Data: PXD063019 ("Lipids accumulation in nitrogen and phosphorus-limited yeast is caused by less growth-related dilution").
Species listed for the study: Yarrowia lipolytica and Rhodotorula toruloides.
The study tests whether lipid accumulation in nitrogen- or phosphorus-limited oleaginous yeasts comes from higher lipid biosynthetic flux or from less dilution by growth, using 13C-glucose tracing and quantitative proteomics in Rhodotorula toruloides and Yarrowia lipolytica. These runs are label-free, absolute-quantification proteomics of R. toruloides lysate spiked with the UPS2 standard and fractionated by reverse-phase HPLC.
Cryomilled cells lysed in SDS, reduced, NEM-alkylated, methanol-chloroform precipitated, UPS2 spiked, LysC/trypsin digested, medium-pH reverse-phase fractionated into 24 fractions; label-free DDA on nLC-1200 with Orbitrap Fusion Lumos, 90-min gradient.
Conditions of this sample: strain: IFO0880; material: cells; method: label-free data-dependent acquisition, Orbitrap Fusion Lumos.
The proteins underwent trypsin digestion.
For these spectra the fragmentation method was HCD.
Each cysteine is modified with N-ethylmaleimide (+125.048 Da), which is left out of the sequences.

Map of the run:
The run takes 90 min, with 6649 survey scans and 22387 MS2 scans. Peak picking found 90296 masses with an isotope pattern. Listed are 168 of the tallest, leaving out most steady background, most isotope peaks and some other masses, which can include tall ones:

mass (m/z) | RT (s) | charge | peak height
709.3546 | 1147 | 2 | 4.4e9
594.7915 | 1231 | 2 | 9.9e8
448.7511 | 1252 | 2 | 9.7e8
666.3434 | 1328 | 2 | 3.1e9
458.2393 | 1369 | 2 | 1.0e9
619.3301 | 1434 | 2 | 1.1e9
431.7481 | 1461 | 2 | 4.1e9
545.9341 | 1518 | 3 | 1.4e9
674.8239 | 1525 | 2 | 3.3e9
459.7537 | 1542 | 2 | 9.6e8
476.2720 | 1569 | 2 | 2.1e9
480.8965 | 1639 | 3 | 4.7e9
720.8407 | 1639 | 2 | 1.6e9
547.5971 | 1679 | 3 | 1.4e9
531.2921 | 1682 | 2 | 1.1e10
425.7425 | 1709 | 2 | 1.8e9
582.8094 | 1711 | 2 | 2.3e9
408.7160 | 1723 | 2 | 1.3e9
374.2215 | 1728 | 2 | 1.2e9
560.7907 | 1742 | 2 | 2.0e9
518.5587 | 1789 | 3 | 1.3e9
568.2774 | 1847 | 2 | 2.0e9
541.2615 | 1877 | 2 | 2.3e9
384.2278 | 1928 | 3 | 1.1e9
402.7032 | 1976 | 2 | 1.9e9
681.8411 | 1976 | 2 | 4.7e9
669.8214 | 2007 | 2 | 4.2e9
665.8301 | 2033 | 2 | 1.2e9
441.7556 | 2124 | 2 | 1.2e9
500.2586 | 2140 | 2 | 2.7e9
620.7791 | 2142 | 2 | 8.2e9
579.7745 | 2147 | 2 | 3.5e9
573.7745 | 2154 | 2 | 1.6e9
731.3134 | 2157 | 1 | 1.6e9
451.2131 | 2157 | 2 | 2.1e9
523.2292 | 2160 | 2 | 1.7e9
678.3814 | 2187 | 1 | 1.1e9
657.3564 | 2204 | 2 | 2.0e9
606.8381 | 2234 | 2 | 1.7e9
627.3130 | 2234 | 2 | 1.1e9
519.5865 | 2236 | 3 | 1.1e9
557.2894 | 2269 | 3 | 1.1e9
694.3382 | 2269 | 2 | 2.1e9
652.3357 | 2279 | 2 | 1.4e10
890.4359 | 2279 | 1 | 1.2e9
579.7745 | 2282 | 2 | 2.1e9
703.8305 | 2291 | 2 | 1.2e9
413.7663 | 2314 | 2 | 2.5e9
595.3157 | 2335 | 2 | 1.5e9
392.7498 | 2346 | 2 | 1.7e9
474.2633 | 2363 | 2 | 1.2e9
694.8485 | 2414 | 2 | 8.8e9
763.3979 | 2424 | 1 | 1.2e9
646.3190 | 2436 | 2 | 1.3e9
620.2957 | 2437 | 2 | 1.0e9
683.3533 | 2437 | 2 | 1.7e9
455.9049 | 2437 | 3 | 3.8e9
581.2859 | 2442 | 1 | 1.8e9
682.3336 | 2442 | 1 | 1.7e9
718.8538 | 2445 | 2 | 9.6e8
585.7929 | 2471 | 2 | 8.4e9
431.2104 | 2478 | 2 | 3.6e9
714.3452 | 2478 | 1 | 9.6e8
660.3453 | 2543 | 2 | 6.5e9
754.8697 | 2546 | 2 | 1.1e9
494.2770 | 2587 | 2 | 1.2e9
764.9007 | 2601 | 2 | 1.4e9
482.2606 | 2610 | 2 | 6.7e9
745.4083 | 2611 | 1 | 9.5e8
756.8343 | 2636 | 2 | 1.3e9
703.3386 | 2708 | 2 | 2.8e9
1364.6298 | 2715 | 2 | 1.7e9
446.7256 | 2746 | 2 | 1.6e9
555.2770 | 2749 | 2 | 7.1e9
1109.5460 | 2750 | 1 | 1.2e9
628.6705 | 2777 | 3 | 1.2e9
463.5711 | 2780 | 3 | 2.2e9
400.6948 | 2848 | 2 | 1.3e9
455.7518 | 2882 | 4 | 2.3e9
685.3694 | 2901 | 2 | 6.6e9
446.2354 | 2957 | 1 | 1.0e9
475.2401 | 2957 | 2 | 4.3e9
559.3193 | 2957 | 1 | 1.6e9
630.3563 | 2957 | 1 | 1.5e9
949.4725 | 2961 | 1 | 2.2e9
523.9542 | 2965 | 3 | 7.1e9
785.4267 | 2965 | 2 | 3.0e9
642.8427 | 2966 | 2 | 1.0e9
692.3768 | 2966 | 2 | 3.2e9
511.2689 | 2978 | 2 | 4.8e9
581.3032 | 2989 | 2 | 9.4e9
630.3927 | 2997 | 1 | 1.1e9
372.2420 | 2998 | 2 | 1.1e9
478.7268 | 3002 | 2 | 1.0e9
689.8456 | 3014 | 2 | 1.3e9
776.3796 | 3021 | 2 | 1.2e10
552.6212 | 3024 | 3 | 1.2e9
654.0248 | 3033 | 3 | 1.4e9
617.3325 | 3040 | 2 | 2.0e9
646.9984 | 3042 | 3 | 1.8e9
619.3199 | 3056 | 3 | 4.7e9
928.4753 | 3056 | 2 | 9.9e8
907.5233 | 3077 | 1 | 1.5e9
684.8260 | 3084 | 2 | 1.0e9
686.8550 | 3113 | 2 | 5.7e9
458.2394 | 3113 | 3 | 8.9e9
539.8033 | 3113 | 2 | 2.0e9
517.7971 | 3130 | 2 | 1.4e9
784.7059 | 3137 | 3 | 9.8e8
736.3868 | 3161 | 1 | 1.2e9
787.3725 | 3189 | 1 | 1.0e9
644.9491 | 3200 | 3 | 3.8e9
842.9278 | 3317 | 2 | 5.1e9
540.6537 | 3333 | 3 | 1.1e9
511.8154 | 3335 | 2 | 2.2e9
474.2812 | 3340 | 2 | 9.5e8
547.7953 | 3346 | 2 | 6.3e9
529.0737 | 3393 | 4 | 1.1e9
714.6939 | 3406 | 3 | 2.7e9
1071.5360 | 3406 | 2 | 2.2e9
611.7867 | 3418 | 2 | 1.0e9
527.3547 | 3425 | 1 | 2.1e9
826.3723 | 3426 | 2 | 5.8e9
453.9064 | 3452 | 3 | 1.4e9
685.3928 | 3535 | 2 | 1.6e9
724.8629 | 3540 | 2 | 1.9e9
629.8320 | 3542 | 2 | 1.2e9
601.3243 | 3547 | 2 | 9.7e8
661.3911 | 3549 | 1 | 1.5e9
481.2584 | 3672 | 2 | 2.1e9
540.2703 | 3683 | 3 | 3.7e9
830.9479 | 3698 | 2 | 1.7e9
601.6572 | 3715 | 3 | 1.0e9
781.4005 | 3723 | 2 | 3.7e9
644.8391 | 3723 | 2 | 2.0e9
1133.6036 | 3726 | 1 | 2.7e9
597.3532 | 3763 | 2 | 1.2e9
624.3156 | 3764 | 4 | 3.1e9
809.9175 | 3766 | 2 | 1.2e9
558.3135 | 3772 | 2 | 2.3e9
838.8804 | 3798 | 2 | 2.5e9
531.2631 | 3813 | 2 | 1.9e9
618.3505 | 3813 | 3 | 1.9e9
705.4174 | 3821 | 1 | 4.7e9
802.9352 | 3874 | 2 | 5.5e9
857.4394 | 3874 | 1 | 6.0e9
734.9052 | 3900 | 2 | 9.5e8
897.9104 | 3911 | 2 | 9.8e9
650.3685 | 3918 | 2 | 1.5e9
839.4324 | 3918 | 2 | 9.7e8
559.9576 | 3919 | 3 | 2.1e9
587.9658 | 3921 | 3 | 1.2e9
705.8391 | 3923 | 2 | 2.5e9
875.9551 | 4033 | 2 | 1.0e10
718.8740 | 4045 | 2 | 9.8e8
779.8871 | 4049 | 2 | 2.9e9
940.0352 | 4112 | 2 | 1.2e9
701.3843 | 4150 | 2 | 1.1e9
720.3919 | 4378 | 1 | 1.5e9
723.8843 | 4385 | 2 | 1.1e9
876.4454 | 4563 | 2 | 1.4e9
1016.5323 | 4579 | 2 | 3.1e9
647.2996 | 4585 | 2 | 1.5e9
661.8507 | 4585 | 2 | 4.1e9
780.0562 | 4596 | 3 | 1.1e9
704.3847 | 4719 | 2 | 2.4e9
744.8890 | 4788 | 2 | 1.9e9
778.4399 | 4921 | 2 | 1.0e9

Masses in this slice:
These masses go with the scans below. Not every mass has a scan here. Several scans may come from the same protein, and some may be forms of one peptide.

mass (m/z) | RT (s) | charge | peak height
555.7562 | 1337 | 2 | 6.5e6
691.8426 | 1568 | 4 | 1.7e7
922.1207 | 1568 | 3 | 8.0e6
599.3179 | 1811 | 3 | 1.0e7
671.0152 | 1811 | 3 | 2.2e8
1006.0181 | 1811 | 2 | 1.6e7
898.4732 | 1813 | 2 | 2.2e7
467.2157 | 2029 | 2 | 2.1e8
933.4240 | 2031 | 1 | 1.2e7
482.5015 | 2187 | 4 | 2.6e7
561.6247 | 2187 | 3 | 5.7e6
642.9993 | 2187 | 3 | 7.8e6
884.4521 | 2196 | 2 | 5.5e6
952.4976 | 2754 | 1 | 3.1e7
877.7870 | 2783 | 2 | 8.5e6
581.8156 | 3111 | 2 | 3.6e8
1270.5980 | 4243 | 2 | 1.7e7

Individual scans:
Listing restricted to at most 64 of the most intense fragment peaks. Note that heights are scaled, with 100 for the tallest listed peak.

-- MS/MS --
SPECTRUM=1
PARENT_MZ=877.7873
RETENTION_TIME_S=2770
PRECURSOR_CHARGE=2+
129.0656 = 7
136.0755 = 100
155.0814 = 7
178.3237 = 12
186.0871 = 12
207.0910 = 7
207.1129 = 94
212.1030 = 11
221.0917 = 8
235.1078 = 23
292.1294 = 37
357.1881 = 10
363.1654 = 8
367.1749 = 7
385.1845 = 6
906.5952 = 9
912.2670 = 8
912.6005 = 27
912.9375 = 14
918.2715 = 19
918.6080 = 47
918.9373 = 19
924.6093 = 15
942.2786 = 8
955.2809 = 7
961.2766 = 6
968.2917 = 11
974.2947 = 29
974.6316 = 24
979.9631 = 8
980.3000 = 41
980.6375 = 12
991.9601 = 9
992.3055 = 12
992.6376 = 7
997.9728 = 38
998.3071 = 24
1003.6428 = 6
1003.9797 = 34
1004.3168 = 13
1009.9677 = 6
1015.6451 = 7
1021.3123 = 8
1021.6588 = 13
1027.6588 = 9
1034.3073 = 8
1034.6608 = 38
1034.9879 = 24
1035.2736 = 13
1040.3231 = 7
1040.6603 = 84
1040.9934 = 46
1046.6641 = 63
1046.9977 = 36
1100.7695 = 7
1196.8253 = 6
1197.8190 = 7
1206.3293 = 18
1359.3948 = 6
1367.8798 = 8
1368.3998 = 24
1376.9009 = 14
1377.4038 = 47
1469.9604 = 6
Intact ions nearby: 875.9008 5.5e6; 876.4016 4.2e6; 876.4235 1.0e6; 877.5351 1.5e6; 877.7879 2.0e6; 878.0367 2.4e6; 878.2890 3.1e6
Annotation: -
Top candidate: none found

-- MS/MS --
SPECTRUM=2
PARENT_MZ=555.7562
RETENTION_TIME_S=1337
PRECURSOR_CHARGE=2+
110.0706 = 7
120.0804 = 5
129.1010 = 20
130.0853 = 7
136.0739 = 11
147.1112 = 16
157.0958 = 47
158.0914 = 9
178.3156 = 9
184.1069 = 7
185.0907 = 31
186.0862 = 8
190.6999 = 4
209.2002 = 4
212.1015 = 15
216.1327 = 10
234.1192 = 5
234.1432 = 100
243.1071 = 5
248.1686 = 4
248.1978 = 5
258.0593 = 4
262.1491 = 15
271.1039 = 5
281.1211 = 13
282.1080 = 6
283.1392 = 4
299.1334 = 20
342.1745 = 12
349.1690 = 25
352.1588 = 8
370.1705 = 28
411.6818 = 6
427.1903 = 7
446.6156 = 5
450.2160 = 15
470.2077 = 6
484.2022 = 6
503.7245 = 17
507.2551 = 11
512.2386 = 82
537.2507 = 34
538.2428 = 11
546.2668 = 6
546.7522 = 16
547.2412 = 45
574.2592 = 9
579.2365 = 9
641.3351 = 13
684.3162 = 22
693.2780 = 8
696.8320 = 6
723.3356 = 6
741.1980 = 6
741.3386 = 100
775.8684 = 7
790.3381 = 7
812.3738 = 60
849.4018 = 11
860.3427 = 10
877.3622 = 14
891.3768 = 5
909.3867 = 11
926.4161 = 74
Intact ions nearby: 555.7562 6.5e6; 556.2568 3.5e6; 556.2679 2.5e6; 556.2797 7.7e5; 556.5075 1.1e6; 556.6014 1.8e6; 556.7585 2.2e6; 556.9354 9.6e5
Annotation: 147.1112 = y1; 234.1432 = y2; 349.1690 = y3; 450.2160 = y4; 537.2507 = y5; 684.3162 = y6; 741.3386 = y7; 812.3738 = y8; 926.4161 = y9; 512.2386 = y10^2+; 185.0907 = b2; 299.1334 = b3; 370.1705 = b4; 427.1903 = b5; 574.2592 = b6; 877.3622 = b9; 129.1010 = y1-H2O; 130.0853 = y1-NH3; 216.1327 = y2-H2O; 909.3867 = y9-NH3; 503.7245 = y10-NH3^2+; 281.1211 = b3-H2O; 282.1080 = b3-NH3; 352.1588 = b4-H2O; 860.3427 = b9-NH3; 157.0958 = a2; 342.1745 = a4; 546.2668 = a6; 546.7522 = prec-H2O^2+; 547.2412 = prec-NH3^2+; 158.0914 = internal NA-CO; 184.1069 = internal PN-CO; 186.0862 = internal NA; 212.1015 = internal PN; 243.1071 = internal NAG; 283.1392 = internal PNA; 120.0804 = F immonium
Top candidate: SPNAGFSTN(+0.98)SK
Posterior probability: 99%
Alternative assignments: none in contention
Source protein: Glycoside hydrolase superfamily (AAT19DRAFT_9135, A0A2T0AJ65)

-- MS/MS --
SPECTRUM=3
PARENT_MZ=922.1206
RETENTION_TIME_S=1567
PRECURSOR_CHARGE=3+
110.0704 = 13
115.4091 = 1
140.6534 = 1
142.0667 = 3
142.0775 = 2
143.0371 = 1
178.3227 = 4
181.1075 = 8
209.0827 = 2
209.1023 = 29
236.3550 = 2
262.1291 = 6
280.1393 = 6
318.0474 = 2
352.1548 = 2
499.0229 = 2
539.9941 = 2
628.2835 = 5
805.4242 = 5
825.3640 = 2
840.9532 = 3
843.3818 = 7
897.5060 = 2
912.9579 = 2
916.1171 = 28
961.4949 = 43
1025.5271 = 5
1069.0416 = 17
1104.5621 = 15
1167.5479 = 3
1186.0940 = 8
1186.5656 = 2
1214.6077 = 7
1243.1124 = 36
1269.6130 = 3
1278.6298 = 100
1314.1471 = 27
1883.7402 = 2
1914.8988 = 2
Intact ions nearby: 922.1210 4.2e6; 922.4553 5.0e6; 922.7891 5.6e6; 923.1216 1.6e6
Annotation: 805.4242 = y15^2+; 840.9532 = y16^2+; 912.9579 = y18^2+; 961.4949 = y19^2+; 1025.5271 = y20^2+; 1069.0416 = y21^2+; 1104.5621 = y22^2+; 1186.0940 = y23^2+; 1214.6077 = y24^2+; 1243.1124 = y25^2+; 1278.6298 = y26^2+; 1314.1471 = y27^2+; 209.1023 = b2; 280.1393 = b3; 628.2835 = b7; 843.3818 = b9; 1167.5479 = b25^2+; 1269.6130 = y26-H2O^2+; 262.1291 = b3-H2O; 825.3640 = b9-H2O; 181.1075 = a2; 916.1171 = prec-H2O^3+; 110.0704 = H immonium
Top candidate: HAAGGYASQPGSAPSSRPTSPAAVQQQR
Posterior probability: 99%
Alternative assignments: none in contention
Source protein: BY PROTMAP: gi|342319048|gb|EGU11000.1| putative DNA-binding protein cre-1 [Rhodotorula glutinis ATCC 204091] (FGENESH: predicted gene_14.38, A0A0K3CPK2)

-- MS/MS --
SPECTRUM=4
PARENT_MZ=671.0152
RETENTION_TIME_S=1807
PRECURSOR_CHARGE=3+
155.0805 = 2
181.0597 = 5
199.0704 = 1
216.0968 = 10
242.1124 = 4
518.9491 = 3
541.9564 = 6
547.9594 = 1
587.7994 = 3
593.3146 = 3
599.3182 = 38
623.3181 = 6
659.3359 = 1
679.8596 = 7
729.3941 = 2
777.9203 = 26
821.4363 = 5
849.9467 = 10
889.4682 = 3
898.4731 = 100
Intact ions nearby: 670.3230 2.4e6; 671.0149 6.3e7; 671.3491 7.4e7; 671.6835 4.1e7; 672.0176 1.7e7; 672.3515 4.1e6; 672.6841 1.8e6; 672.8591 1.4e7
Annotation: 587.7994 = y12^2+; 623.3181 = y13^2+; 679.8596 = y14^2+; 729.3941 = y15^2+; 777.9203 = y16^2+; 821.4363 = y17^2+; 849.9467 = y18^2+; 898.4731 = y19^2+; 599.3182 = y19^3+; 216.0968 = b2; 889.4682 = y19-H2O^2+; 199.0704 = b2-NH3; 155.0805 = internal PG; 242.1124 = internal PGS
Top candidate: SQPGSPVLAAQGSSRPGTASR
Posterior probability: 90%
Alternative assignments: none in contention
Source protein: BY PROTMAP: gi|342319048|gb|EGU11000.1| putative DNA-binding protein cre-1 [Rhodotorula glutinis ATCC 204091] (FGENESH: predicted gene_14.38, A0A0K3CPK2)

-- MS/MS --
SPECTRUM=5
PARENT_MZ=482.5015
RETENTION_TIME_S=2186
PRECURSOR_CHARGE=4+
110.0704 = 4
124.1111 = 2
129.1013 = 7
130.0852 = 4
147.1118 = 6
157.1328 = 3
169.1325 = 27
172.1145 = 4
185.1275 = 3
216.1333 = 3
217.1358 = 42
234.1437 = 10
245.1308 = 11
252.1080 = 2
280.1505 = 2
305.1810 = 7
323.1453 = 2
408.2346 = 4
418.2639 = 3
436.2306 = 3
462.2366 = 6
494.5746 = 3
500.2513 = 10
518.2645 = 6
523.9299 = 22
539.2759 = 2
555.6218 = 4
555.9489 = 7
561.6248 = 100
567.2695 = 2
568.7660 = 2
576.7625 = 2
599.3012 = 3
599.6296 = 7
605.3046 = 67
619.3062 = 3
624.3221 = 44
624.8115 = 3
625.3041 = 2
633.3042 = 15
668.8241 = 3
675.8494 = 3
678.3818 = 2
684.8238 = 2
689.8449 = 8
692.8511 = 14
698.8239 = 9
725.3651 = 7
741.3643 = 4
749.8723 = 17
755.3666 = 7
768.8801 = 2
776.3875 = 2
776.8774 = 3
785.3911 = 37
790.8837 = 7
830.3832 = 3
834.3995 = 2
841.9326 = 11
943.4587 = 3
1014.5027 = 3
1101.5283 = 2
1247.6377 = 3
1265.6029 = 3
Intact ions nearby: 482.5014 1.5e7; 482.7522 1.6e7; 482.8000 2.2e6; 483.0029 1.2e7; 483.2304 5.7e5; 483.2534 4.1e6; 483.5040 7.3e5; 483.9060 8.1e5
Annotation: 147.1118 = y1; 234.1437 = y2; 305.1810 = y3; 418.2639 = y4; 678.3818 = y6; 1247.6377 = y12; 624.3221 = y12^2+; 692.8511 = y13^2+; 462.2366 = y13^3+; 749.8723 = y14^2+; 500.2513 = y14^3+; 785.3911 = y15^2+; 523.9299 = y15^3+; 841.9326 = y16^2+; 561.6248 = y16^3+; 605.3046 = y17^3+; 245.1308 = b2; 625.3041 = b12^2+; 755.3666 = b14^2+; 129.1013 = y1-H2O; 130.0852 = y1-NH3; 216.1333 = y2-H2O; 741.3643 = y14-NH3^2+; 776.3875 = y15-H2O^2+; 776.8774 = y15-NH3^2+; 217.1358 = a2; 157.1328 = internal LA-CO; 185.1275 = internal LA; 252.1080 = internal NH; 323.1453 = internal ANH; 436.2306 = internal LANH; 110.0704 = H immonium
Top candidate: IMLANHPDRGGSPYIASK
Posterior probability: 99%
Alternative assignments: none in contention
Source protein: Mitochondrial import inner membrane translocase subunit TIM14 (RHTO0S_03e01684g, A0A061ALJ9)

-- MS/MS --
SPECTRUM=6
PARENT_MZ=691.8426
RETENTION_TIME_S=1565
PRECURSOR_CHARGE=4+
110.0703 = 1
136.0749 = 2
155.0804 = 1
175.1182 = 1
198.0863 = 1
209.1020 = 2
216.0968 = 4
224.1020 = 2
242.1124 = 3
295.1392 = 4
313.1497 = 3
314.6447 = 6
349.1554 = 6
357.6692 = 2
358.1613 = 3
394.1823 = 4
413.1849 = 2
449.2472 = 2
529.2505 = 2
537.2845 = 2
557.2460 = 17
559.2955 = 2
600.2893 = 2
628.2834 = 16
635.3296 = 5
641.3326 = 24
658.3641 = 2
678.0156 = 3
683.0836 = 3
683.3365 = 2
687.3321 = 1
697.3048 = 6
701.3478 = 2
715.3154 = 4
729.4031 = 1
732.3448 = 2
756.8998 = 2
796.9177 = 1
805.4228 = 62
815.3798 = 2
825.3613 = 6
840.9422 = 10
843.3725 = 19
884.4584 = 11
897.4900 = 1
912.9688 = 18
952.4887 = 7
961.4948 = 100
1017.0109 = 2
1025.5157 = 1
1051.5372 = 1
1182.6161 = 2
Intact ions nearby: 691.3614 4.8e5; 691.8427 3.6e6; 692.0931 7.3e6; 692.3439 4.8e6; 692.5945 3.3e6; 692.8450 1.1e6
The same neutral mass as scan 3, in a different charge state and at about the same time. Shared peaks include scan 3's b2, b7, b9, y15^2+, y16^2+, y18^2+, y19^2+ and y20^2+.
Annotation: 175.1182 = y1; 559.2955 = y4; 658.3641 = y5; 729.4031 = y6; 897.4900 = y8; 449.2472 = y8^2+; 1182.6161 = y11; 756.8998 = y14^2+; 805.4228 = y15^2+; 537.2845 = y15^3+; 840.9422 = y16^2+; 884.4584 = y17^2+; 912.9688 = y18^2+; 961.4948 = y19^2+; 641.3326 = y19^3+; 1025.5157 = y20^2+; 209.1020 = b2; 394.1823 = b5; 557.2460 = b6; 628.2834 = b7; 314.6447 = b7^2+; 715.3154 = b8; 358.1613 = b8^2+; 843.3725 = b9; 796.9177 = y15-NH3^2+; 952.4887 = y19-H2O^2+; 1017.0109 = y20-NH3^2+; 697.3048 = b8-H2O; 349.1554 = b8-H2O^2+; 825.3613 = b9-H2O; 413.1849 = b9-H2O^2+; 529.2505 = a6; 600.2893 = a7; 815.3798 = a9; 155.0804 = internal PG; 198.0863 = internal SQ-H2O; 216.0968 = internal SQ; 224.1020 = internal PGS-H2O; 242.1124 = internal PGS; 295.1392 = internal SQP-H2O; 313.1497 = internal SQP; 110.0703 = H immonium; 136.0749 = Y immonium
Top candidate: HAAGGYASQPGSAPSSRPTSPAAVQQQR
Posterior probability: 99%
Alternative assignments: none in contention
Source protein: BY PROTMAP: gi|342319048|gb|EGU11000.1| putative DNA-binding protein cre-1 [Rhodotorula glutinis ATCC 204091] (FGENESH: predicted gene_14.38, A0A0K3CPK2)

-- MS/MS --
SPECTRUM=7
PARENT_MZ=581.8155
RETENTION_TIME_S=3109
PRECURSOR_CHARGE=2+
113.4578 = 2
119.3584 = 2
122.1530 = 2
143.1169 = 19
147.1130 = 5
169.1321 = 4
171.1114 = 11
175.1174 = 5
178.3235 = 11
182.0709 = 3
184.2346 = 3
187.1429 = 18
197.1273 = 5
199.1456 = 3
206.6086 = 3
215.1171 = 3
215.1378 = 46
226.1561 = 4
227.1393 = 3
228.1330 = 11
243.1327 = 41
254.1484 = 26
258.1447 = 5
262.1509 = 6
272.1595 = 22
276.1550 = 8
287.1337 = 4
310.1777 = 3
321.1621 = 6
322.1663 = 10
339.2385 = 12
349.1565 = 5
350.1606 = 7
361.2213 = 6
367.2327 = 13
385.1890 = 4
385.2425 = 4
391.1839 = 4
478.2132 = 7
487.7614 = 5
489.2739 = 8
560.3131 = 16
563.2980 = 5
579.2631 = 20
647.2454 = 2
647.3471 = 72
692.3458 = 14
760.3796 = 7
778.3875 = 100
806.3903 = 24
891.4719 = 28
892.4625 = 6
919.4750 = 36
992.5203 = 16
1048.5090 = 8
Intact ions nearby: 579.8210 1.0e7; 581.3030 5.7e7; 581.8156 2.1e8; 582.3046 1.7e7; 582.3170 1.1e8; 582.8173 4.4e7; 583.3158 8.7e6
Annotation: 175.1174 = y1; 262.1509 = y2; 361.2213 = y3; 489.2739 = y4; 560.3131 = y5; 647.3471 = y6; 778.3875 = y7; 891.4719 = y8; 992.5203 = y9; 171.1114 = b2; 272.1595 = b3; 385.2425 = b4; 760.3796 = y7-H2O; 487.7614 = y9-H2O^2+; 254.1484 = b3-H2O; 367.2327 = b4-H2O; 143.1169 = a2; 187.1429 = internal LT-CO; 197.1273 = internal LT-H2O; 215.1378 = internal LT; 228.1330 = internal QV; 287.1337 = internal SAQ
Top candidate: GLTLMSAQVSR
Posterior probability: 99%
Alternative assignments: none in contention
Source protein: BY PROTMAP: gi|342319048|gb|EGU11000.1| putative DNA-binding protein cre-1 [Rhodotorula glutinis ATCC 204091] (FGENESH: predicted gene_14.38, A0A0K3CPK2)

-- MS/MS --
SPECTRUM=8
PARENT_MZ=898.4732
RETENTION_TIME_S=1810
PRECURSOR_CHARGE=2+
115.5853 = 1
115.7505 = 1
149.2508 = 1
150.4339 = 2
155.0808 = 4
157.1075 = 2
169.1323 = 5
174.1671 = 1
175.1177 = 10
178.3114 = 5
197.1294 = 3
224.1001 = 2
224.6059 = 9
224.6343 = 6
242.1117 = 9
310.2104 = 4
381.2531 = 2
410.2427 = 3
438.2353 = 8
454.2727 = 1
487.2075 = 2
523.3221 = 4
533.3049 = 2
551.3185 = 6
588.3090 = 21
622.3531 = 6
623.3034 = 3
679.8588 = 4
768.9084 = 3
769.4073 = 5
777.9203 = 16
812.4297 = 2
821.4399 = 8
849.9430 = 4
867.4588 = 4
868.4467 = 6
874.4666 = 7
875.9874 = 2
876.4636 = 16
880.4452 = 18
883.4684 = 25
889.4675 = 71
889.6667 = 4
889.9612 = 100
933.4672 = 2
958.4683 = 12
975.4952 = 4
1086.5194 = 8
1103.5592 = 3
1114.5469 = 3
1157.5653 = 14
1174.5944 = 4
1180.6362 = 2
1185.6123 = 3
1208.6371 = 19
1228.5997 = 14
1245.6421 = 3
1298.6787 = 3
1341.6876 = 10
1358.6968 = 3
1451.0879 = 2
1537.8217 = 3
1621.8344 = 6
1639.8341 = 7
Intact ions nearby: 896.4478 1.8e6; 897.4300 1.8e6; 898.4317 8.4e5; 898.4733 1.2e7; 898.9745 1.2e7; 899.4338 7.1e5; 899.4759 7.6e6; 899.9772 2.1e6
Compared with scan 4, the neutral mass is about 215.09 Da lighter. Recurring here: scan 4's y14^2+, y16^2+ and y18^2+.
Annotation: 175.1177 = y1; 588.3090 = y6; 975.4952 = y10; 1103.5592 = y11; 1174.5944 = y12; 1245.6421 = y13; 1358.6968 = y14; 679.8588 = y14^2+; 777.9203 = y16^2+; 849.9430 = y18^2+; 155.0808 = b2; 242.1117 = b3; 438.2353 = b5; 551.3185 = b6; 622.3531 = b7; 821.4399 = b9; 1208.6371 = b13; 1621.8344 = b18; 157.1075 = y1-H2O; 958.4683 = y10-NH3; 1086.5194 = y11-NH3; 1157.5653 = y12-NH3; 1228.5997 = y13-NH3; 1341.6876 = y14-NH3; 1537.8217 = y16-NH3; 768.9084 = y16-H2O^2+; 769.4073 = y16-NH3^2+; 812.4297 = y17-H2O^2+; 224.1001 = b3-H2O; 533.3049 = b6-H2O; 523.3221 = a6; 1180.6362 = a13; 889.4675 = prec-H2O^2+; 889.9612 = prec-NH3^2+; 169.1323 = internal PV-CO; 197.1294 = internal PV; 310.2104 = internal PVL
Top candidate: PGSPVLAAQGSSRPGTASR
Posterior probability: 99%
Alternative assignments: none in contention
Source protein: BY PROTMAP: gi|342319048|gb|EGU11000.1| putative DNA-binding protein cre-1 [Rhodotorula glutinis ATCC 204091] (FGENESH: predicted gene_14.38, A0A0K3CPK2)

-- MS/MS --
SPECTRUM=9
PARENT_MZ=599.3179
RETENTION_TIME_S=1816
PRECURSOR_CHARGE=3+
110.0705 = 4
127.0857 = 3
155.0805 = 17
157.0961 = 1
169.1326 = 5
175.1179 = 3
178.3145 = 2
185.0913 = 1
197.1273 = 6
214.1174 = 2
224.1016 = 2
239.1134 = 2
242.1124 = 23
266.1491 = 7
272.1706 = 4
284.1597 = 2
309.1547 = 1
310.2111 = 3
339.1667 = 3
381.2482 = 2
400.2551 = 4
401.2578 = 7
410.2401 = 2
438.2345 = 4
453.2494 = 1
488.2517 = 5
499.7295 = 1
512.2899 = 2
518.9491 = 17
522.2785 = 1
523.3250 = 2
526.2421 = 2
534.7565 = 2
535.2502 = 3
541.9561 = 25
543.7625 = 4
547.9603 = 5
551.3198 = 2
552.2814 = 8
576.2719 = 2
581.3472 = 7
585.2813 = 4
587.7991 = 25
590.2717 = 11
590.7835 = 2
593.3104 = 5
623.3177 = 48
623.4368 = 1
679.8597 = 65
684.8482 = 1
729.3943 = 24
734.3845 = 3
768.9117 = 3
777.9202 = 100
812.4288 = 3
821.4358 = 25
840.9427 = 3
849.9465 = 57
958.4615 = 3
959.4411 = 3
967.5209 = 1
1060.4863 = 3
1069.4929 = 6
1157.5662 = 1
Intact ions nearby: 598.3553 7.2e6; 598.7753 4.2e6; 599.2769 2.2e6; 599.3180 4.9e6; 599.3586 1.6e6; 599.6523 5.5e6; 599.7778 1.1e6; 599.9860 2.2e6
The same neutral mass as scan 8, in a different charge state and at about the same time. Recurring here: that scan's b2, b3, b5, b6, y1, y14^2+, y16^2+ and y18^2+.
Annotation: 175.1179 = y1; 488.2517 = y10^2+; 552.2814 = y11^2+; 587.7991 = y12^2+; 623.3177 = y13^2+; 679.8597 = y14^2+; 729.3943 = y15^2+; 777.9202 = y16^2+; 518.9491 = y16^3+; 547.9603 = y17^3+; 849.9465 = y18^2+; 155.0805 = b2; 242.1124 = b3; 339.1667 = b4; 438.2345 = b5; 551.3198 = b6; 958.4615 = y10-NH3; 543.7625 = y11-NH3^2+; 1157.5662 = y12-NH3; 768.9117 = y16-H2O^2+; 812.4288 = y17-H2O^2+; 840.9427 = y18-H2O^2+; 224.1016 = b3-H2O; 127.0857 = a2; 214.1174 = a3; 410.2401 = a5; 523.3250 = a6; 593.3104 = prec-H2O^3+; 157.0961 = internal SP-CO; 169.1326 = internal PV-CO; 185.0913 = internal SP; 197.1273 = internal PV; 266.1491 = internal SPV-H2O; 284.1597 = internal SPV; 310.2111 = internal PVL; 381.2482 = internal PVLA
Top candidate: PGSPVLAAQGSSRPGTASR
Posterior probability: 99%
Alternative assignments: none in contention
Source protein: BY PROTMAP: gi|342319048|gb|EGU11000.1| putative DNA-binding protein cre-1 [Rhodotorula glutinis ATCC 204091] (FGENESH: predicted gene_14.38, A0A0K3CPK2)

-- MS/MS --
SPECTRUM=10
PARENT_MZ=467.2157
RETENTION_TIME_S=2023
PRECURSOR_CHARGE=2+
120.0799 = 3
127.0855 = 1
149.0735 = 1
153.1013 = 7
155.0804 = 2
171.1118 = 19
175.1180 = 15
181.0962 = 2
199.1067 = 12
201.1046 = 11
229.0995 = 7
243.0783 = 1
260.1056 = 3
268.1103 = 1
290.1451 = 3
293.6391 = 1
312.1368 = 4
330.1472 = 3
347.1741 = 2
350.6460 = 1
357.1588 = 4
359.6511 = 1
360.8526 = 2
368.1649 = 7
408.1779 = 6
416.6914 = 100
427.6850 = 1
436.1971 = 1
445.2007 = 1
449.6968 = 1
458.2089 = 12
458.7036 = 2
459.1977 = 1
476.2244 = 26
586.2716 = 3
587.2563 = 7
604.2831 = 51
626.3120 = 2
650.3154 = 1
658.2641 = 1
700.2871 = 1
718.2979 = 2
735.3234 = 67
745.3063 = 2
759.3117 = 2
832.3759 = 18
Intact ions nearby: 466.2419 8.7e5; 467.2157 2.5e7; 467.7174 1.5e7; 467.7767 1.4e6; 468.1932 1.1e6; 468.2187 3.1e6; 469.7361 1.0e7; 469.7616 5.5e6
Annotation: 175.1180 = y1; 290.1451 = y2; 476.2244 = y3; 604.2831 = y4; 735.3234 = y5; 368.1649 = y5^2+; 832.3759 = y6; 416.6914 = y6^2+; 199.1067 = b2; 330.1472 = b3; 458.2089 = b4; 759.3117 = b6; 459.1977 = y3-NH3; 586.2716 = y4-H2O; 587.2563 = y4-NH3; 293.6391 = y4-H2O^2+; 718.2979 = y5-NH3; 359.6511 = y5-NH3^2+; 408.1779 = y6-NH3^2+; 181.0962 = b2-H2O; 312.1368 = b3-H2O; 171.1118 = a2; 458.7036 = prec-NH3^2+; 201.1046 = internal PM-CO; 229.0995 = internal PM; 260.1056 = internal MQ; 357.1588 = internal PMQ; 658.2641 = internal PMQWD
Top candidate: TPMQWDR
Posterior probability: 99%
Alternative assignments: none in contention
Source protein: Glycoside hydrolase superfamily (AAT19DRAFT_9135, A0A2T0AJ65)

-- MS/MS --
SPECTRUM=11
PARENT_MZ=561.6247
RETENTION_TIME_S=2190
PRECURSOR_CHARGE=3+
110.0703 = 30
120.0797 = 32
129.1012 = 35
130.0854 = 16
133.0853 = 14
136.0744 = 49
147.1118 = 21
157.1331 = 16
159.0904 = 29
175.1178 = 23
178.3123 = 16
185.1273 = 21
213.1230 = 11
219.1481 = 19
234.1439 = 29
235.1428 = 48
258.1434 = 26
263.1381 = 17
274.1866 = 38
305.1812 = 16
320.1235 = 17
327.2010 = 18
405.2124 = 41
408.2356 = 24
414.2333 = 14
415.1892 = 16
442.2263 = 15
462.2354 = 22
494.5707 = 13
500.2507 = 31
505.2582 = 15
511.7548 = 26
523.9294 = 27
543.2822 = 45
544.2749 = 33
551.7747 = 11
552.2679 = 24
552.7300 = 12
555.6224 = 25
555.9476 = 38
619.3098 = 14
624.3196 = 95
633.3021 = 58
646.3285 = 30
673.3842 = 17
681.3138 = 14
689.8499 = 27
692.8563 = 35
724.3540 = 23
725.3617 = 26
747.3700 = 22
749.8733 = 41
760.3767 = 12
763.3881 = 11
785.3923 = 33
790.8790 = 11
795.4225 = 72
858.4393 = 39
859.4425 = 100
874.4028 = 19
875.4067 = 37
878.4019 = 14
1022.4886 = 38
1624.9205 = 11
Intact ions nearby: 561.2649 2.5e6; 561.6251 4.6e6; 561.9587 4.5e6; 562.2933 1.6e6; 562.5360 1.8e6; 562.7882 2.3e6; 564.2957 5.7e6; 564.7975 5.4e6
Relative to scan 5, this peptide measures about 244.12 Da lighter. The two peak together, so the shorter may have broken off the longer in the ion source. Recurring here: scan 5's y3, y12^2+, y13^2+, y13^3+, y14^2+, y14^3+, y15^2+ and y15^3+. Shifted by that mass, divided by the ion's charge: scan 5's b14^2+ to 633.3021 (b12^2+ here).
Annotation: 147.1118 = y1; 234.1439 = y2; 305.1812 = y3; 624.3196 = y12^2+; 692.8563 = y13^2+; 462.2354 = y13^3+; 749.8733 = y14^2+; 500.2507 = y14^3+; 785.3923 = y15^2+; 523.9294 = y15^3+; 185.1273 = b2; 551.7747 = b11^2+; 633.3021 = b12^2+; 689.8499 = b13^2+; 725.3617 = b14^2+; 129.1012 = y1-H2O; 130.0854 = y1-NH3; 258.1434 = b5-H2O^2+; 760.3767 = b15-NH3^2+; 157.1331 = a2; 555.6224 = prec-H2O^3+; 555.9476 = prec-NH3^3+; 110.0703 = H immonium; 136.0744 = Y immonium
Top candidate: LANHPDRGGSPYIASK
Posterior probability: 99%
Alternative assignments: none in contention
Source protein: Mitochondrial import inner membrane translocase subunit TIM14 (RHTO0S_03e01684g, A0A061ALJ9)

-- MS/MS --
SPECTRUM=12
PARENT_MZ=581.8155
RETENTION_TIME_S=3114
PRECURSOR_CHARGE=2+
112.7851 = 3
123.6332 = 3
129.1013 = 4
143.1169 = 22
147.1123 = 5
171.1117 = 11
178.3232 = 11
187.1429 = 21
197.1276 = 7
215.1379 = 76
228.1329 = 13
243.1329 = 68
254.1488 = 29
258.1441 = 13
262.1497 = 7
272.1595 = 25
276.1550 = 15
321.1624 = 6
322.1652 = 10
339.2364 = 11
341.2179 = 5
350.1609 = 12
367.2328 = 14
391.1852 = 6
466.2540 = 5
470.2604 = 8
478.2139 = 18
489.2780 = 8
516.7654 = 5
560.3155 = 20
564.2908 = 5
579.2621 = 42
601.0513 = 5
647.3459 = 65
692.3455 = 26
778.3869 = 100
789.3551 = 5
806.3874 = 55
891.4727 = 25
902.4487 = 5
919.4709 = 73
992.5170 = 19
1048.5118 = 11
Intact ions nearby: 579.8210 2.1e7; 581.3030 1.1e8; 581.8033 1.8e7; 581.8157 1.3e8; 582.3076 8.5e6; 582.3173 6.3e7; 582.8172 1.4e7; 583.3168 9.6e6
Same precursor as scan 7 and at about the same time. Shared peaks include scan 7's b3, y2, y4, y5, y6, y7, y8 and y9.
Annotation: 262.1497 = y2; 489.2780 = y4; 560.3155 = y5; 647.3459 = y6; 778.3869 = y7; 891.4727 = y8; 992.5170 = y9; 171.1117 = b2; 272.1595 = b3; 254.1488 = b3-H2O; 367.2328 = b4-H2O; 143.1169 = a2
Top candidate: GLTLMSAQVSR
Posterior probability: 99%
Alternative assignments: none in contention
Source protein: BY PROTMAP: gi|342319048|gb|EGU11000.1| putative DNA-binding protein cre-1 [Rhodotorula glutinis ATCC 204091] (FGENESH: predicted gene_14.38, A0A0K3CPK2)

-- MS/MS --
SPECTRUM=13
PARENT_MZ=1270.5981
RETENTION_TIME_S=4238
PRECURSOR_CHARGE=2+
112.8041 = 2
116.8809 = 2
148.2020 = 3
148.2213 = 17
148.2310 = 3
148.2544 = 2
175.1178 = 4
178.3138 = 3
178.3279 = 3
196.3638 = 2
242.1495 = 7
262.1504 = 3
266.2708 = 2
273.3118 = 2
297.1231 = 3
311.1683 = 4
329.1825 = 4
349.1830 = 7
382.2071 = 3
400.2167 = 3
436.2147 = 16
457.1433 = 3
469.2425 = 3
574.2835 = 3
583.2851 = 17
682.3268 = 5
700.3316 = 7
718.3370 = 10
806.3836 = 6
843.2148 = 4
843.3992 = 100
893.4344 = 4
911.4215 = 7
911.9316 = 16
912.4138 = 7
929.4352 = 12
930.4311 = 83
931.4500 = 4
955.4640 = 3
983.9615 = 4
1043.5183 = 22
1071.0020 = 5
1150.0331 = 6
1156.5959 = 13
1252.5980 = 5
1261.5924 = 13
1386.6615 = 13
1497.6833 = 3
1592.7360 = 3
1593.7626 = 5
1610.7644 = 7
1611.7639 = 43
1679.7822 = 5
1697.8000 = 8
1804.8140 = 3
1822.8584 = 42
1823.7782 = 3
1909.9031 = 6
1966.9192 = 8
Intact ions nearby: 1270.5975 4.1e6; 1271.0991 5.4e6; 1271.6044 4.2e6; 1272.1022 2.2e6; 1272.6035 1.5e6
Annotation: 175.1178 = y1; 262.1504 = y2; 349.1830 = y3; 436.2147 = y4; 583.2851 = y5; 843.3992 = y7; 930.4311 = y8; 1043.5183 = y9; 1156.5959 = y10; 1386.6615 = y12; 1611.7639 = y14; 806.3836 = y14^2+; 1822.8584 = y16; 911.9316 = y16^2+; 1909.9031 = y17; 1966.9192 = y18; 983.9615 = y18^2+; 1071.0020 = y20^2+; 1150.0331 = y22^2+; 242.1495 = b2; 329.1825 = b3; 400.2167 = b4; 574.2835 = b6; 718.3370 = b8; 929.4352 = b10; 1497.6833 = b15; 1610.7644 = b16; 1697.8000 = b17; 311.1683 = b3-H2O; 382.2071 = b4-H2O; 469.2425 = b5-H2O; 700.3316 = b8-H2O; 911.4215 = b10-H2O; 912.4138 = b10-NH3; 1592.7360 = b16-H2O; 1679.7822 = b17-H2O; 1261.5924 = prec-H2O^2+
Top candidate: LQSASSGSPNPQDDLLSPYFSSSR
Posterior probability: 99%
Alternative assignments: none in contention
Source protein: FGENESH: predicted gene_8.483 protein (FGENESH: predicted gene_8.483, A0A0K3CJD2)

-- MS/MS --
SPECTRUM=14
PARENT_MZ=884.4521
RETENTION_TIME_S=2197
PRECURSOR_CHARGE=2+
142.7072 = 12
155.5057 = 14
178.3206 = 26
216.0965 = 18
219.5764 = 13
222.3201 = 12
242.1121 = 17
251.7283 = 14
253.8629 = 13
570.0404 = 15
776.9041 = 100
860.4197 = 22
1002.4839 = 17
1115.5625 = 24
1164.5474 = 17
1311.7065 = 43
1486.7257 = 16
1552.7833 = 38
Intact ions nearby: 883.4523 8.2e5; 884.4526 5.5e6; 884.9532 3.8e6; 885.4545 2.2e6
Annotation: 860.4197 = y9; 1002.4839 = y11; 1115.5625 = y12; 1311.7065 = y14; 1552.7833 = y17; 776.9041 = y17^2+; 216.0965 = b2; 242.1121 = internal PGS
Top candidate: SQPGSPVLAAQGSSRPGTA
Posterior probability: 90%
Alternative assignments: none in contention
Source protein: BY PROTMAP: gi|342319048|gb|EGU11000.1| putative DNA-binding protein cre-1 [Rhodotorula glutinis ATCC 204091] (FGENESH: predicted gene_14.38, A0A0K3CPK2)

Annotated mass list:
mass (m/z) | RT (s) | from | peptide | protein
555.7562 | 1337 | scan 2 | SPNAGFSTN(+0.98)SK | Glycoside hydrolase superfamily (A0A2T0AJ65)
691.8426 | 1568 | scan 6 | HAAGGYASQPGSAPSSRPTSPAAVQQQR | BY PROTMAP: gi|342319048|gb|EGU11000.1| putative DNA-binding protein cre-1 [Rhodotorula glutinis ATCC 204091] (A0A0K3CPK2)
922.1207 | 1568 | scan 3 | HAAGGYASQPGSAPSSRPTSPAAVQQQR | BY PROTMAP: gi|342319048|gb|EGU11000.1| putative DNA-binding protein cre-1 [Rhodotorula glutinis ATCC 204091] (A0A0K3CPK2)
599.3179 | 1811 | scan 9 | PGSPVLAAQGSSRPGTASR | BY PROTMAP: gi|342319048|gb|EGU11000.1| putative DNA-binding protein cre-1 [Rhodotorula glutinis ATCC 204091] (A0A0K3CPK2)
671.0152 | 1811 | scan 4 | SQPGSPVLAAQGSSRPGTASR | BY PROTMAP: gi|342319048|gb|EGU11000.1| putative DNA-binding protein cre-1 [Rhodotorula glutinis ATCC 204091] (A0A0K3CPK2)
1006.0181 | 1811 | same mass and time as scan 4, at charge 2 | SQPGSPVLAAQGSSRPGTASR | BY PROTMAP: gi|342319048|gb|EGU11000.1| putative DNA-binding protein cre-1 [Rhodotorula glutinis ATCC 204091] (A0A0K3CPK2)
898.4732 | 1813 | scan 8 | PGSPVLAAQGSSRPGTASR | BY PROTMAP: gi|342319048|gb|EGU11000.1| putative DNA-binding protein cre-1 [Rhodotorula glutinis ATCC 204091] (A0A0K3CPK2)
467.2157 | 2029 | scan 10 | TPMQWDR | Glycoside hydrolase superfamily (A0A2T0AJ65)
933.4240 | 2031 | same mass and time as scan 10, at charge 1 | TPMQWDR | Glycoside hydrolase superfamily (A0A2T0AJ65)
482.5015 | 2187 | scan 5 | IMLANHPDRGGSPYIASK | Mitochondrial import inner membrane translocase subunit TIM14 (A0A061ALJ9)
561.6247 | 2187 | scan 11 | LANHPDRGGSPYIASK | Mitochondrial import inner membrane translocase subunit TIM14 (A0A061ALJ9)
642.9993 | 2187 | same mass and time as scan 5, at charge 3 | IMLANHPDRGGSPYIASK | Mitochondrial import inner membrane translocase subunit TIM14 (A0A061ALJ9)
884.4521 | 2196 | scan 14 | SQPGSPVLAAQGSSRPGTA | BY PROTMAP: gi|342319048|gb|EGU11000.1| putative DNA-binding protein cre-1 [Rhodotorula glutinis ATCC 204091] (A0A0K3CPK2)
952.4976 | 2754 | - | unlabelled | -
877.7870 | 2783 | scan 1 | unlabelled | -
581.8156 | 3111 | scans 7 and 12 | GLTLMSAQVSR | BY PROTMAP: gi|342319048|gb|EGU11000.1| putative DNA-binding protein cre-1 [Rhodotorula glutinis ATCC 204091] (A0A0K3CPK2)
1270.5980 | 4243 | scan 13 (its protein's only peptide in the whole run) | LQSASSGSPNPQDDLLSPYFSSSR | FGENESH: predicted gene_8.483 protein (A0A0K3CJD2) (rests on one peptide)

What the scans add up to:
- Scans 2 and 10: 2 peptides of Glycoside hydrolase superfamily (AAT19DRAFT_9135, A0A2T0AJ65). These scans cover residues 449-466 of its 589 residues.
- Scans 3, 4, 6, 7, 8, 9, 12 and 14: 5 peptides of BY PROTMAP: gi|342319048|gb|EGU11000.1| putative DNA-binding protein cre-1 [Rhodotorula glutinis ATCC 204091] (FGENESH: predicted gene_14.38, A0A0K3CPK2). These scans cover residues 570-580, 647-667 and 682-709 of its 728 residues.
- Scans 5 and 11: 2 peptides of Mitochondrial import inner membrane translocase subunit TIM14 (RHTO0S_03e01684g, A0A061ALJ9). These scans cover residues 87-104 of its 118 residues.